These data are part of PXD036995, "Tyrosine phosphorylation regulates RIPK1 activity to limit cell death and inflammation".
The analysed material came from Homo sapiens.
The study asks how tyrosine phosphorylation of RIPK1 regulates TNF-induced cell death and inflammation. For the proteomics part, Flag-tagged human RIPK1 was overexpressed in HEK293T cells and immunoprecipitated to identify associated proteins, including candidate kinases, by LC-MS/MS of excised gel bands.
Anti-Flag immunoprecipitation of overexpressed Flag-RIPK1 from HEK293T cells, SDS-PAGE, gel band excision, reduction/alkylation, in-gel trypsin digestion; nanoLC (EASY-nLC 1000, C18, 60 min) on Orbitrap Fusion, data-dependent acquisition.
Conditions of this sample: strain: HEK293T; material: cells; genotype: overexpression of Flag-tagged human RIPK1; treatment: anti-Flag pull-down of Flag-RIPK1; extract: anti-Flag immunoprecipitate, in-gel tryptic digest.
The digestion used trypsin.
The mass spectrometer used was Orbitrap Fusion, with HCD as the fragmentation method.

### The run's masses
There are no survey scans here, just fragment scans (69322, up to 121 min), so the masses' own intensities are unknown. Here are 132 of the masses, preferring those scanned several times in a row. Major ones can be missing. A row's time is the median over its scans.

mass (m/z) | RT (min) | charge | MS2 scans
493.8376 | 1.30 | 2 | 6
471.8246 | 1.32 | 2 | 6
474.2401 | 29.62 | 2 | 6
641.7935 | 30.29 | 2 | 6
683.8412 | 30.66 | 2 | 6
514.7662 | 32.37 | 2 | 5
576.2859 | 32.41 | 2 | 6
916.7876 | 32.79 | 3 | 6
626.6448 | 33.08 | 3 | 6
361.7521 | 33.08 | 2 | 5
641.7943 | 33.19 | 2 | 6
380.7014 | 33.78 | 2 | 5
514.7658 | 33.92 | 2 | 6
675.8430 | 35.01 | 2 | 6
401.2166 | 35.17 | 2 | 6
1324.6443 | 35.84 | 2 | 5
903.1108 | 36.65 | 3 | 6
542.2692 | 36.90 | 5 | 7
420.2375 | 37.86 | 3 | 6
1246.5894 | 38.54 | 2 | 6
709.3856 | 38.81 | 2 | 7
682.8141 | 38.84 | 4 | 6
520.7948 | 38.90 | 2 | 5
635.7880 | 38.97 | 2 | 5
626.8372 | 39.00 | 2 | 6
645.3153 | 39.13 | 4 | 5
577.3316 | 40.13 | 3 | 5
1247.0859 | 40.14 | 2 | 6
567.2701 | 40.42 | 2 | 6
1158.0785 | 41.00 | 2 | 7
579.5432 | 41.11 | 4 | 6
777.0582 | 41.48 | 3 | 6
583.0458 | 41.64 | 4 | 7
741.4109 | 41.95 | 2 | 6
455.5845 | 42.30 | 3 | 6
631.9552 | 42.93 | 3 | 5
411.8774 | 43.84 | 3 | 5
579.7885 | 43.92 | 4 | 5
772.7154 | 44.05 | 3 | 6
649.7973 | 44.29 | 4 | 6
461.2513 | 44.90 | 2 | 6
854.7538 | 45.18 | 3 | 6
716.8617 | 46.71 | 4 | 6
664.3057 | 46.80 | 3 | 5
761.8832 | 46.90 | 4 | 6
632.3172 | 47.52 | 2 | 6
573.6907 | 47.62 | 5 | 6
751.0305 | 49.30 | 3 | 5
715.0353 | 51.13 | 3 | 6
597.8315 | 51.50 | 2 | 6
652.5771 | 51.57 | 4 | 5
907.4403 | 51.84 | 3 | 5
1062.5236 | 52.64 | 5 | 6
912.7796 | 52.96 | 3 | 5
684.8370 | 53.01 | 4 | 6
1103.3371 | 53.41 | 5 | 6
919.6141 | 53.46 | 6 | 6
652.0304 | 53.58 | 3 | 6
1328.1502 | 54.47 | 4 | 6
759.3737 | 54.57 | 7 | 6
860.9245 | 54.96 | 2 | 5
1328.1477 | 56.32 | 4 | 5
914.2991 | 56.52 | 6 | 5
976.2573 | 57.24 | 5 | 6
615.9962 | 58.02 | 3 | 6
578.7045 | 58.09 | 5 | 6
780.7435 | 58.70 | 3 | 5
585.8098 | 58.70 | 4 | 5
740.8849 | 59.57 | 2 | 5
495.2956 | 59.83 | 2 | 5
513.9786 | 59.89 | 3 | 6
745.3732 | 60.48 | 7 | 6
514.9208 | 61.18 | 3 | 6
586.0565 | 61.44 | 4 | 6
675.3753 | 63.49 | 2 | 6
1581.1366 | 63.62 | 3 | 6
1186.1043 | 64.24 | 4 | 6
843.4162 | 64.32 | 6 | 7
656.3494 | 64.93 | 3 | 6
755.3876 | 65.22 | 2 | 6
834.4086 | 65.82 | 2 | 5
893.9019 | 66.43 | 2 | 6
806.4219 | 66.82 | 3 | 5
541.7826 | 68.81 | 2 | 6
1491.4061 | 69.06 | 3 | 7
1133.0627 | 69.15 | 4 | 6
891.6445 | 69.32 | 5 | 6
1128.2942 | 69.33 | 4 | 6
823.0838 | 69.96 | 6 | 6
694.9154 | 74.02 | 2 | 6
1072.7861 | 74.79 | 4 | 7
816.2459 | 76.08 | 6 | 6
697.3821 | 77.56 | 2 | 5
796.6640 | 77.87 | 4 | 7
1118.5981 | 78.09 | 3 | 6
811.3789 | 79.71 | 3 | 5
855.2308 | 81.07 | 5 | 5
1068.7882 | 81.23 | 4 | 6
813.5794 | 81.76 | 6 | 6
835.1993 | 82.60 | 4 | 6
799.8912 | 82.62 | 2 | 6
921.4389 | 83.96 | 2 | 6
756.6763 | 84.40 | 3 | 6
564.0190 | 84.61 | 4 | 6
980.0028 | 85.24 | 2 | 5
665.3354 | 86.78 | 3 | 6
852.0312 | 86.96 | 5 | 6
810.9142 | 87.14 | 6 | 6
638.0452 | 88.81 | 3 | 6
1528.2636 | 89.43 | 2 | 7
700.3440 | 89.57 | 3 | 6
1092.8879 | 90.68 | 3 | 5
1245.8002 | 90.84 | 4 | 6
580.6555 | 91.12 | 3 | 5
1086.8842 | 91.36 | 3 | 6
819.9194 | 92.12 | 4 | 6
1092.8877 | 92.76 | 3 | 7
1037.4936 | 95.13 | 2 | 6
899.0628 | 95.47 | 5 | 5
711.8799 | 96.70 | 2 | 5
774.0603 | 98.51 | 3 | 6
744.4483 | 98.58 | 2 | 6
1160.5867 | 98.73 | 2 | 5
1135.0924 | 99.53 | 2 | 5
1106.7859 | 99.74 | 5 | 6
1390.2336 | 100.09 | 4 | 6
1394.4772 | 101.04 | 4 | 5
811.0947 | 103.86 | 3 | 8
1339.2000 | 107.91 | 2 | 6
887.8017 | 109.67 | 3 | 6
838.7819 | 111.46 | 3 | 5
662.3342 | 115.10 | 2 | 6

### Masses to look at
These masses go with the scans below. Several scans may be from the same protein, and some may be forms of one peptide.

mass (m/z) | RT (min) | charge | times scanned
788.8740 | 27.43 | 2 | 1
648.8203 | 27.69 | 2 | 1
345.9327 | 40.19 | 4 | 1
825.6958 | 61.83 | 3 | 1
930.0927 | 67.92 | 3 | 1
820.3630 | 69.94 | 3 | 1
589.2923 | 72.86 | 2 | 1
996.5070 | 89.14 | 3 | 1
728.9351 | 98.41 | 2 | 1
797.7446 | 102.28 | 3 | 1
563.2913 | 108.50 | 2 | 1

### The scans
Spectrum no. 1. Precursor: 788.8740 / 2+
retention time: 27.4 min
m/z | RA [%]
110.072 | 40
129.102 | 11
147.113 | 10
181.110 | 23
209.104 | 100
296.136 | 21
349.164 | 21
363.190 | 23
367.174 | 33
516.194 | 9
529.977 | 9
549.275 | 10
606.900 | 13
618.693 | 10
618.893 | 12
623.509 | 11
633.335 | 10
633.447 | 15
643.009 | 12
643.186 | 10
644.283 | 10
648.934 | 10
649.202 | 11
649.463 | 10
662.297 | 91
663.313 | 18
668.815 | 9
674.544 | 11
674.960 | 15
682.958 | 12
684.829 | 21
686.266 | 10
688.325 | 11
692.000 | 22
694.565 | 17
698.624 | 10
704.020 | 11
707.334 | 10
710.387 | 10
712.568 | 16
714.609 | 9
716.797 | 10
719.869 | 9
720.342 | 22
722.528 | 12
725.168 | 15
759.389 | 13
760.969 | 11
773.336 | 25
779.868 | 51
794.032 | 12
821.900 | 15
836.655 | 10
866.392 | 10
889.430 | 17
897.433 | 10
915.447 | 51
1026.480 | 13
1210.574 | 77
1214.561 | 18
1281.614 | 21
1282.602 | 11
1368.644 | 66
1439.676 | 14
Explained peaks:
| m/z | ion |
|---|---|
| 147.113 | y1 +K |
| 363.190 | y3 +SE |
| 662.297 | y6 +PSD |
| 889.430 | y8 +VQ |
| 1026.480 | y9 +H |
| 1210.574 | y11 +PS |
| 1281.614 | y12 +A |
| 1368.644 | y13 +S |
| 684.829 | y13^2 |
| 1439.676 | y14 +A |
| 720.342 | y14^2 |
| 209.104 | b2 +HA |
| 296.136 | b3 +S |
| 367.174 | b4 +A |
| 688.325 | b7 +PSH |
| 915.447 | b9 +VQ |
| 1214.561 | b12 +PSD |
| 129.102 | y1-H2O |
| 773.336 | y7-NH3 |
| 349.164 | b4-H2O |
| 897.433 | b9-H2O |
| 181.110 | a2 |
| 779.868 | precursor-H2O^2 |
| 516.194 | int(PSDSE) |
| 110.072 | imm. H |
Shortlist:
  HASAPSHVQPSDSEK (confidence 0.99)
Source protein: TBC1 domain family member 4 (TBC1D4, O60343)

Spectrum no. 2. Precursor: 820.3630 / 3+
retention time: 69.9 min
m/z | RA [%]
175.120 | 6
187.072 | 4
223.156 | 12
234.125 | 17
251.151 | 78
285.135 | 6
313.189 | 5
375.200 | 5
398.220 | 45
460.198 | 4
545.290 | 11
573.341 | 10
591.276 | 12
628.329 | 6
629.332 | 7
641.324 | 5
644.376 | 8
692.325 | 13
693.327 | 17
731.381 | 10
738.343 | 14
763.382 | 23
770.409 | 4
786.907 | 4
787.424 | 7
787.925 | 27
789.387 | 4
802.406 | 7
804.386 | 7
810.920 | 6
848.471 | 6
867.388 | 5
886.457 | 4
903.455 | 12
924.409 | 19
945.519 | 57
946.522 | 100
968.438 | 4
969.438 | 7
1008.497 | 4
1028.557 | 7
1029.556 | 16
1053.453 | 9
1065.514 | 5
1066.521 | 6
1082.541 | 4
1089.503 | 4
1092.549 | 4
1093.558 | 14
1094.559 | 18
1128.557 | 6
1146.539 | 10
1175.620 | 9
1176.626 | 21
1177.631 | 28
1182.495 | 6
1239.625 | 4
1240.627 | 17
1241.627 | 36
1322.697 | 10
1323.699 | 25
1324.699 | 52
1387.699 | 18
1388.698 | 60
Explained peaks:
| m/z | ion |
|---|---|
| 375.200 | y3 +ARE |
| 591.276 | y5 +SE |
| 738.343 | y6 +F |
| 867.388 | y7 +E |
| 924.409 | y8 +G |
| 1053.453 | y9 +E |
| 1182.495 | y10 +E |
| 641.324 | b5 |
| 804.386 | b6 +Y |
| 903.455 | b7 +V |
| 1146.539 | b10 +GEG |
Shortlist:
  AFVHWYVGEGMEEGEFSEARE (confidence 0.90)
Source protein: Tubulin alpha-1B chain (TUBA1B, P68363) (or a close relative)

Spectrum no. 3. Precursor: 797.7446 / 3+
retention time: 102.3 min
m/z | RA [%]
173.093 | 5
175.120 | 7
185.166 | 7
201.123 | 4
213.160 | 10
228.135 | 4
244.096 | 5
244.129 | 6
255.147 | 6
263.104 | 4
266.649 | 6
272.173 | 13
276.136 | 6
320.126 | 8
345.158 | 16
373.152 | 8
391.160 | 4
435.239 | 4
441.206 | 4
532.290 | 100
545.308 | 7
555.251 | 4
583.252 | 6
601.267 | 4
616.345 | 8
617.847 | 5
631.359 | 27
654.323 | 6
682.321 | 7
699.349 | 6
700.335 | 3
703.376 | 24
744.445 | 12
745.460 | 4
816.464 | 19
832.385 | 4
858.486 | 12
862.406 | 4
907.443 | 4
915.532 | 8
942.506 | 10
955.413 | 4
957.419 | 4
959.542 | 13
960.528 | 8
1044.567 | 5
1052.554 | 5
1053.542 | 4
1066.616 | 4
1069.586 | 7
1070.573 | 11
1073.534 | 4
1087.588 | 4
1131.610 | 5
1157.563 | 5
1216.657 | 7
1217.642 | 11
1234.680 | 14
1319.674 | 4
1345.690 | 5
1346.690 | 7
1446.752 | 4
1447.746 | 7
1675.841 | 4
Explained peaks:
| m/z | ion |
|---|---|
| 175.120 | y1 +R |
| 272.173 | y2 +P |
| 435.239 | y3 +Y |
| 532.290 | y4 +P |
| 266.649 | y4^2 |
| 631.359 | y5 +V |
| 744.445 | y6 +L |
| 858.486 | y7 +N |
| 959.542 | y8 +T |
| 1087.588 | y9 +Q |
| 1234.680 | y10 +F |
| 617.847 | y10^2 |
| 1345.690 | y11 +E(-h2o) |
| 1446.752 | y12 +T |
| 263.104 | b2 +FD |
| 320.126 | b3 +G |
| 391.160 | b4 +A |
| 832.385 | b8 |
| 1157.563 | b11 +LTE(-h2o) |
| 255.147 | y2-NH3 |
| 942.506 | y8-NH3 |
| 1069.586 | y9-H2O |
| 1070.573 | y9-NH3 |
| 1216.657 | y10-H2O |
| 1217.642 | y10-NH3 |
| 373.152 | b4-H2O |
| 601.267 | b6-NH3 |
| 699.349 | b7-H2O |
| 700.335 | b7-NH3 |
| 185.166 | int(LV-CO) |
| 213.160 | int(LV) |
| 228.135 | int(LN) |
| 244.096 | int(DGA) |
| 276.136 | int(FQ) |
| 1346.690 | y11+i |
| 1447.746 | y12+i |
Shortlist:
  FDGALNVDLTE(-h2o)FQTNLVPYPR (confidence 0.65)
  FDGALNVDLT(-h2o)EFQTNLVPYPR (confidence 0.20)
  anything else (confidence 0.15)
Localization is not certain.
Source protein: Tubulin alpha-1B chain (TUBA1B, P68363) (or a close relative)

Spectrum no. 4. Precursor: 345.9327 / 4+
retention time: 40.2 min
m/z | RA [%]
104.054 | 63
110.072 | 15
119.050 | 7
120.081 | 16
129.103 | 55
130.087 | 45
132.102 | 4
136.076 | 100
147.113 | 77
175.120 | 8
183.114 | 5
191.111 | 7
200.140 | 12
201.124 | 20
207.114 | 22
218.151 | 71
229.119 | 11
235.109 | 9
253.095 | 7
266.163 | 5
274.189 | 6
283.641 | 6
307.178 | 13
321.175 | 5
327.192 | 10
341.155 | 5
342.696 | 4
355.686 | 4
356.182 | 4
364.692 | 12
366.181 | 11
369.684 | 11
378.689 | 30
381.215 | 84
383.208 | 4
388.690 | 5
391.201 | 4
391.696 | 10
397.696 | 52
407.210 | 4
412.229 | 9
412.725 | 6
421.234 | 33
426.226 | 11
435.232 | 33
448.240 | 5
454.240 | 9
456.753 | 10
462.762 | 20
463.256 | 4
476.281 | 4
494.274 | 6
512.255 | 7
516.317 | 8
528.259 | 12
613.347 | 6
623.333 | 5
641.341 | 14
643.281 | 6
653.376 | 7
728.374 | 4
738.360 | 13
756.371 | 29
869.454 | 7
Explained peaks:
| m/z | ion |
|---|---|
| 147.113 | y1 +K |
| 218.151 | y2 +A |
| 381.215 | y3 +Y |
| 191.111 | y3^2 |
| 512.255 | y4 +M |
| 229.119 | b2 +LD |
| 366.181 | b3 +H |
| 494.274 | b4 +K |
| 641.341 | b5 +F |
| 321.175 | b5^2 |
| 756.371 | b6 +D |
| 378.689 | b6^2 |
| 869.454 | b7 +L |
| 435.232 | b7^2 |
| 129.103 | y1-H2O |
| 130.087 | y1-NH3 |
| 200.140 | y2-H2O |
| 623.333 | b5-H2O |
| 738.360 | b6-H2O |
| 369.684 | b6-H2O^2 |
| 426.226 | b7-H2O^2 |
| 201.124 | a2 |
| 613.347 | a5 |
| 728.374 | a6 |
| 207.114 | int(YA-CO) |
| 235.109 | int(YA) |
| 253.095 | int(DH) |
| 266.163 | int(HK) |
| 391.201 | int(KFD) |
| 528.259 | int(DHKF) |
| 104.054 | imm. M |
| 110.072 | imm. H |
| 120.081 | imm. F |
| 136.076 | imm. Y |
Shortlist:
  LDHKFDLMYAK (confidence 0.99)
Source protein: Tubulin alpha-1B chain (TUBA1B, P68363) (or a close relative)

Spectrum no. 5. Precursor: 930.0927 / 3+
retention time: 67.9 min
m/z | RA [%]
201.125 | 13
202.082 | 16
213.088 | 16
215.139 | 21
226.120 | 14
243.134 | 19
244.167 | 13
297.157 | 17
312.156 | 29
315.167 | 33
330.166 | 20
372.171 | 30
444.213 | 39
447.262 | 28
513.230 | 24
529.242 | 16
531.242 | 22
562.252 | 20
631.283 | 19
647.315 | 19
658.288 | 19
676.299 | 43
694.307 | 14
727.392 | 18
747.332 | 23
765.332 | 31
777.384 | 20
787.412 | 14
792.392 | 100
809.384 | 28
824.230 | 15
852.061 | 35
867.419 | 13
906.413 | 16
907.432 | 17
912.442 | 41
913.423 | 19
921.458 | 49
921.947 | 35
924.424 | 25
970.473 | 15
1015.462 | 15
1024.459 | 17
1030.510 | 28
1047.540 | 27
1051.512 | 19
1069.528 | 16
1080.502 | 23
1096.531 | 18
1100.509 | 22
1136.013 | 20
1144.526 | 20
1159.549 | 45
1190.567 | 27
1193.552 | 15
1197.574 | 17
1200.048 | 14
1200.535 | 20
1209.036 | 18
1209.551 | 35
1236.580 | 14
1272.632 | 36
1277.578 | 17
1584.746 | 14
Explained peaks:
| m/z | ion |
|---|---|
| 787.412 | y7 |
| 1080.502 | y19^2 |
| 1144.526 | y20^2 +Q |
| 1209.036 | y21^2 +E |
| 1277.578 | y22^2 +H |
| 906.413 | y23^3 +Y |
| 372.171 | b3 +AYH |
| 765.332 | y13-H2O^2 |
| 1136.013 | y20-NH3^2 |
| 1200.048 | y21-H2O^2 |
| 1200.535 | y21-NH3^2 |
| 924.424 | precursor-NH3^3 |
Shortlist:
  AYHEQLSVAEITNAC(cam)FEPANQMVK, carrying a potassium ion in place of a proton (+37.956 Da) at an undetermined site (confidence 0.20)
  NSITDAC(cam)LSVVAQTFMDSC(cam)STSEHK (confidence 0.05)
  anything else (confidence 0.75)
The evidence is split between these peptides.
Source protein: Tubulin alpha-1B chain (TUBA1B, P68363) (or a close relative), if the peptide is right

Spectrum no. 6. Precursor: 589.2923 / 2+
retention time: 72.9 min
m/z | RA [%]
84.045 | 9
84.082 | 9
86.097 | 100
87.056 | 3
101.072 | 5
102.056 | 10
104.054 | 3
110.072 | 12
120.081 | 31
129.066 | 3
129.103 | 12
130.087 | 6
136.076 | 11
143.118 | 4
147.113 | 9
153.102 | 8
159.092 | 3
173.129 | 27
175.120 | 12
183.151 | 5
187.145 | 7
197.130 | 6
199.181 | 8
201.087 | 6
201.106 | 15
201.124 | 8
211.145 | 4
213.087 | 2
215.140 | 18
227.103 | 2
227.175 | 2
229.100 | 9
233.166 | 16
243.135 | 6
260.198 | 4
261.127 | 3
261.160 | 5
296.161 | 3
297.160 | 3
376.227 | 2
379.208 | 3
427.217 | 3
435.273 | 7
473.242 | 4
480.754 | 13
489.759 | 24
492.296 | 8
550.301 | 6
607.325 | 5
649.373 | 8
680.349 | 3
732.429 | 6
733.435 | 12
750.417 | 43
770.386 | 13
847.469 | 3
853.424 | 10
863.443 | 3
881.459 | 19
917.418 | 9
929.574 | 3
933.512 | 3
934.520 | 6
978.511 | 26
Explained peaks:
| m/z | ion |
|---|---|
| 175.120 | y1 +R |
| 379.208 | y3 +GF |
| 492.296 | y4 +L |
| 607.325 | y5 +D |
| 770.386 | y6 +Y |
| 917.418 | y7 +M(ox) |
| 261.160 | b2 +FL |
| 853.424 | y7-CH4SO |
| 233.166 | a2 |
| 86.097 | imm. L/I |
| 104.054 | imm. M |
| 120.081 | imm. F |
| 136.076 | imm. Y |
Shortlist:
  FLM(ox)YDLGFR (confidence 0.99)
Source protein: TBC1 domain family member 4 (TBC1D4, O60343)
Further peaks fit a co-eluting peptide: SIPMTVDFIR, 2+, precursor 589.82. Ions: b2 201.124, y3 435.273, y4 550.301, y5 649.373, y6 750.417, y7 881.459, y8 978.511

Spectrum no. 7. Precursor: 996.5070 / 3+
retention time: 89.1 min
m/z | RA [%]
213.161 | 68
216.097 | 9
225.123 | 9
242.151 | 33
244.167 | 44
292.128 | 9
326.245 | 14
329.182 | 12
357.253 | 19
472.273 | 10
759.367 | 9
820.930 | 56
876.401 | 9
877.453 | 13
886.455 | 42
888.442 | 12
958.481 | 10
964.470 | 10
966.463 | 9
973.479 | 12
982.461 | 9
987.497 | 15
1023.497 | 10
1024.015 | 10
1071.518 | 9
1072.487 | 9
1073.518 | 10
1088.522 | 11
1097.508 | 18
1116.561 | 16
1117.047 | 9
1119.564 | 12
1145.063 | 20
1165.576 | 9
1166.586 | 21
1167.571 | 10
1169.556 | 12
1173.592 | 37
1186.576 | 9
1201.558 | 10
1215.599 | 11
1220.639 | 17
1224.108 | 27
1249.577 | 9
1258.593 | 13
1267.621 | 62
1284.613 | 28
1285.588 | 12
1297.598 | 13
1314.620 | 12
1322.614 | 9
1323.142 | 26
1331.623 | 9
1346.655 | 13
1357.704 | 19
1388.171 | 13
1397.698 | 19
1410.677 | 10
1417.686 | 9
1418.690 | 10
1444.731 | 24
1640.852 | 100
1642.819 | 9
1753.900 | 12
Explained peaks:
| m/z | ion |
|---|---|
| 244.167 | y2 +PK |
| 357.253 | y3 +L |
| 472.273 | y4 +D |
| 1220.639 | y10 |
| 1357.704 | y11 +H |
| 1640.852 | y14 +PVS |
| 820.930 | y14^2 |
| 1753.900 | y15 +L |
| 877.453 | y15^2 |
| 1116.561 | y19^2 |
| 1145.063 | y20^2 +G |
| 1173.592 | y21^2 +G |
| 1224.108 | y22^2 +T |
| 1267.621 | y23^2 +S |
| 1331.623 | y24^2 +Q |
| 1388.171 | y25^2 +I |
| 213.161 | b2 +LV |
| 326.245 | b3 +I |
| 1071.518 | b11 |
| 1444.731 | b14 +YLP |
| 1088.522 | b20^2 |
| 1215.599 | y22-NH3^2 |
| 1258.593 | y23-H2O^2 |
| 1322.614 | y24-H2O^2 |
| 1323.142 | y24-NH3^2 |
| 216.097 | int(QS) |
| 242.151 | int(IQ) |
| 329.182 | int(IQS) |
Shortlist:
  LVIQSTGGGEEYLPVSHTC(cam)FNLLDLPK (confidence 0.90)
Source protein: Probable E3 ubiquitin-protein ligase HERC4 (HERC4, Q5GLZ8)

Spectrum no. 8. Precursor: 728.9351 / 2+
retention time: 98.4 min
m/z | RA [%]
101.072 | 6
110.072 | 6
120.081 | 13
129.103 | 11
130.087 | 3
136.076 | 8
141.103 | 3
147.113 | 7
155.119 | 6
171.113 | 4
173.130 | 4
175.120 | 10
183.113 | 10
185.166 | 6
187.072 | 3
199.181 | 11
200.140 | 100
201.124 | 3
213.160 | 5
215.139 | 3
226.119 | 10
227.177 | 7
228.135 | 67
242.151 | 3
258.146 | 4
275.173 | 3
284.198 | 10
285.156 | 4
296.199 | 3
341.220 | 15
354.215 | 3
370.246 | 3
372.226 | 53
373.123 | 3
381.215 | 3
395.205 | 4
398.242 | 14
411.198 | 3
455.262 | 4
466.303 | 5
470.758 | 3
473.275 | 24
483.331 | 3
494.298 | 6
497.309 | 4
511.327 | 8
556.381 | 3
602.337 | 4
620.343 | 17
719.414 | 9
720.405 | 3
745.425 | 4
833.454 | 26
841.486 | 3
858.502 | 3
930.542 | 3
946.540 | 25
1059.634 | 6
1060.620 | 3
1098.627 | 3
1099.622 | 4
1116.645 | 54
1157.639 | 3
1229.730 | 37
Explained peaks:
| m/z | ion |
|---|---|
| 147.113 | y1 +K |
| 275.173 | y2 +Q |
| 372.226 | y3 +P |
| 473.275 | y4 +T |
| 620.343 | y5 +F |
| 719.414 | y6 +V |
| 833.454 | y7 +N |
| 946.540 | y8 +L |
| 1059.634 | y9 +L |
| 1116.645 | y10 +G |
| 1229.730 | y11 +I |
| 228.135 | b2 +NI |
| 341.220 | b3 +I |
| 398.242 | b4 +G |
| 511.327 | b5 +L |
| 129.103 | y1-H2O |
| 130.087 | y1-NH3 |
| 258.146 | y2-NH3 |
| 354.215 | y3-H2O |
| 455.262 | y4-H2O |
| 602.337 | y5-H2O |
| 1098.627 | y10-H2O |
| 1099.622 | y10-NH3 |
| 381.215 | b4-NH3 |
| 494.298 | b5-NH3 |
| 200.140 | a2 |
| 370.246 | a4 |
| 483.331 | a5 |
| 171.113 | int(IG) |
| 199.181 | int(II-CO) |
| 226.119 | int(PQ) |
| 227.177 | int(II) |
| 284.198 | int(IIG) |
| 101.072 | imm. Q |
| 120.081 | imm. F |
Shortlist:
  NIIGLLNVFTPQK (confidence 0.99)
Source protein: Mitogen-activated protein kinase 8 (MAPK8, P45983)

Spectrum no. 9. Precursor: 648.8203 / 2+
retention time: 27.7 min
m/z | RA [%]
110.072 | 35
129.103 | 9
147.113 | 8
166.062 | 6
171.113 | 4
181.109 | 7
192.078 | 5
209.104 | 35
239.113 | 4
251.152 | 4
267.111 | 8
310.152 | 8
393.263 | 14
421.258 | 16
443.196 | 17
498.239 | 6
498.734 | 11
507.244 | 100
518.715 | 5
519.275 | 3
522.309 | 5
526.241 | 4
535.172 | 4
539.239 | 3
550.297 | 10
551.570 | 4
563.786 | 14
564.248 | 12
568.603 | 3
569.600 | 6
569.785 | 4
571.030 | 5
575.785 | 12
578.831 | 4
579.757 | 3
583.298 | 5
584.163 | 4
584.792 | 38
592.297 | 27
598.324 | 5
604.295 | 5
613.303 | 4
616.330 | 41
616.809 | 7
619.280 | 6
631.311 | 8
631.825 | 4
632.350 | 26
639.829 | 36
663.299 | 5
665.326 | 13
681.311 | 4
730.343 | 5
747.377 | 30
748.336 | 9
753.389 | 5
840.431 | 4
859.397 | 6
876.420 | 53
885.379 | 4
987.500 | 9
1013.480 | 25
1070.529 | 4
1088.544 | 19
Explained peaks:
| m/z | ion |
|---|---|
| 147.113 | y1 +K |
| 519.275 | y5 |
| 616.330 | y6 +P |
| 753.389 | y7 +H |
| 840.431 | y8 +S |
| 987.500 | y9 +F |
| 1088.544 | y10 +T |
| 613.303 | y11^2 +H |
| 209.104 | b2 +AH |
| 310.152 | b3 +T |
| 681.311 | b6 +FSH |
| 129.103 | y1-H2O |
| 598.324 | y6-H2O |
| 1070.529 | y10-H2O |
| 604.295 | y11-H2O^2 |
| 526.241 | b5-H2O |
| 663.299 | b6-H2O |
| 181.109 | a2 |
| 110.072 | imm. H |
Shortlist:
  AHTFSHPPSSTK (confidence 0.99)
Source protein: TBC1 domain family member 4 (TBC1D4, O60343)
Further peaks fit a co-eluting peptide: LGIHEDSQNRK, 2+, precursor 648.84. Ions: b2 171.113, b4 421.258, b5 550.297, y5 632.350, b6 665.326, y6 747.377, y7 876.420, y8 1013.480

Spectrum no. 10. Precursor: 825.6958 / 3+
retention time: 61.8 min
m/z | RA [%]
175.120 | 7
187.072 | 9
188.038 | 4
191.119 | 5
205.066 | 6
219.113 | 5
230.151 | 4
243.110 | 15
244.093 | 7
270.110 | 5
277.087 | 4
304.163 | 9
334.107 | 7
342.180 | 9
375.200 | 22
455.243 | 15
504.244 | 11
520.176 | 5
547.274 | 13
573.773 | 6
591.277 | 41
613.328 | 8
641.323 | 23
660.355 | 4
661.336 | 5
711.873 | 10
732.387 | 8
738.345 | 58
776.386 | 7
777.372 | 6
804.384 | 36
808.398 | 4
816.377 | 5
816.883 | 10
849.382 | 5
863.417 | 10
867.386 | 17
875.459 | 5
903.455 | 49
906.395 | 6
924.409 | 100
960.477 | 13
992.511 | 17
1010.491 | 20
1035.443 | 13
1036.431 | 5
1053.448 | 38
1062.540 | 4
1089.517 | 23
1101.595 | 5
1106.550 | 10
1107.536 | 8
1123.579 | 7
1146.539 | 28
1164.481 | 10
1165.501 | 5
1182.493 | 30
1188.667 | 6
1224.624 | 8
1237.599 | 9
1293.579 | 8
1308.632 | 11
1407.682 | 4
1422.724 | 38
Compared with scan 2, this peptide measures about 16.00 Da heavier. Recurring here: that scan's b10, y3, y5, y6, y7, y8, y9 and y10.
Explained peaks:
| m/z | ion |
|---|---|
| 304.163 | y2 +RE |
| 375.200 | y3 +A |
| 504.244 | y4 +E |
| 591.277 | y5 +S |
| 738.345 | y6 +F |
| 867.386 | y7 +E |
| 924.409 | y8 +G |
| 1053.448 | y9 +E |
| 1182.493 | y10 +E |
| 219.113 | b2 +AF |
| 455.243 | b4 +VH |
| 641.323 | b5 +W |
| 804.384 | b6 +Y |
| 903.455 | b7 +V |
| 960.477 | b8 +G |
| 1089.517 | b9 +E |
| 1146.539 | b10 +G |
| 573.773 | b10^2 |
| 1293.579 | b11 +M(ox) |
| 849.382 | y7-H2O |
| 906.395 | y8-H2O |
| 1035.443 | y9-H2O |
| 1036.431 | y9-NH3 |
| 1164.481 | y10-H2O |
| 191.119 | a2 |
| 613.328 | a5 |
| 776.386 | a6 |
| 875.459 | a7 |
| 187.072 | int(GE) |
| 205.066 | int(GM(ox)) |
| 244.093 | int(GEG) |
| 277.087 | int(M(ox)E) |
| 334.107 | int(EGM(ox)) |
Shortlist:
  AFVHWYVGEGM(ox)EEGEFSEARE (confidence 0.99)
Source protein: Tubulin alpha-1B chain (TUBA1B, P68363) (or a close relative)

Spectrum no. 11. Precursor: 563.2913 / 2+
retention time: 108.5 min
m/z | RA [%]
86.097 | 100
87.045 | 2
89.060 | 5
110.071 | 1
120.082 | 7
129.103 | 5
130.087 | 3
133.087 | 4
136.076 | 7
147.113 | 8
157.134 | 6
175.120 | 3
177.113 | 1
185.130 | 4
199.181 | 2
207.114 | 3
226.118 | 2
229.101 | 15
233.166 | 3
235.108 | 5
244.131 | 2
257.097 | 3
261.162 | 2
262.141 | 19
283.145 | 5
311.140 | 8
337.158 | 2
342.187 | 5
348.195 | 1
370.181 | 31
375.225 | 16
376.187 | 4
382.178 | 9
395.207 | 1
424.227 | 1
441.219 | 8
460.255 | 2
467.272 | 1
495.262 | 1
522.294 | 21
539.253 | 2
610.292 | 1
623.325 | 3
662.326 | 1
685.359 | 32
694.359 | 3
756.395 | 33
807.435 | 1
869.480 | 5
Explained peaks:
| m/z | ion |
|---|---|
| 147.113 | y1 +K |
| 262.141 | y2 +D |
| 375.225 | y3 +L |
| 522.294 | y4 +F |
| 685.359 | y5 +Y |
| 756.395 | y6 +A |
| 869.480 | y7 +L |
| 257.097 | b2 +C(pyrocam)L |
| 370.181 | b3 +L |
| 441.219 | b4 +A |
| 129.103 | y1-H2O |
| 130.087 | y1-NH3 |
| 244.131 | y2-H2O |
| 229.101 | a2 |
| 342.187 | a3 |
| 157.134 | int(LA-CO) |
| 185.130 | int(LA) |
| 207.114 | int(AY-CO) |
| 233.166 | int(FL-CO) |
| 235.108 | int(AY) |
| 261.162 | int(FL) |
| 283.145 | int(YF-CO) |
| 311.140 | int(YF) |
| 348.195 | int(LAY) |
| 376.187 | int(FLD) |
| 382.178 | int(AYF) |
| 424.227 | int(YFL) |
| 495.262 | int(LAYF) |
| 539.253 | int(YFLD) |
| 86.097 | imm. L/I |
| 120.082 | imm. F |
| 136.076 | imm. Y |
Shortlist:
  C(pyrocam)LLAYFLDK (confidence 0.75)
  anything else (confidence 0.25)
Source protein: 6-phosphofructo-2-kinase/fructose-2,6-bisphosphatase 3 (PFKFB3, Q16875) (or a close relative), if the peptide is right

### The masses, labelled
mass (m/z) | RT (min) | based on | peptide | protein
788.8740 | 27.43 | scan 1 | HASAPSHVQPSDSEK | TBC1D4
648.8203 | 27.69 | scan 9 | AHTFSHPPSSTK | TBC1D4
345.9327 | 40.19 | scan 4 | LDHKFDLMYAK | TUBA1B (or a close relative)
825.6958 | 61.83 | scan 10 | AFVHWYVGEGM(ox)EEGEFSEARE | TUBA1B (or a close relative)
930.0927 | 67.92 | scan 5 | AYHEQLSVAEITNAC(cam)FEPANQMVK, carrying a potassium ion in place of a proton (+37.956 Da) at an undetermined site (only a guess) | TUBA1B (or a close relative), if the peptide is right
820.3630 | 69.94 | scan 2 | AFVHWYVGEGMEEGEFSEARE | TUBA1B (or a close relative)
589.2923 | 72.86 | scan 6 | FLM(ox)YDLGFR | TBC1D4
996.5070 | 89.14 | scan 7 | LVIQSTGGGEEYLPVSHTC(cam)FNLLDLPK | HERC4
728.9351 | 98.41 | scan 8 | NIIGLLNVFTPQK | MAPK8
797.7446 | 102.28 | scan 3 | FDGALNVDLTE(-h2o)FQTNLVPYPR (site uncertain) | TUBA1B (or a close relative)
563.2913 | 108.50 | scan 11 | C(pyrocam)LLAYFLDK (uncertain) | PFKFB3 (or a close relative), if the peptide is right

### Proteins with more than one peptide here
- Scans 1, 6 and 9: 3 peptides of TBC1 domain family member 4 (TBC1D4, O60343). These scans cover residues 339-353, 640-651 and 1033-1041 of its 1298 residues.
- Scans 2, 3, 4 and 10: 3 peptides of Tubulin alpha-1B chain (TUBA1B, P68363). These scans cover residues 244-264, 391-401 and 403-423 of its 451 residues. Each could also come from a close relative. Scan 5 may belong here too.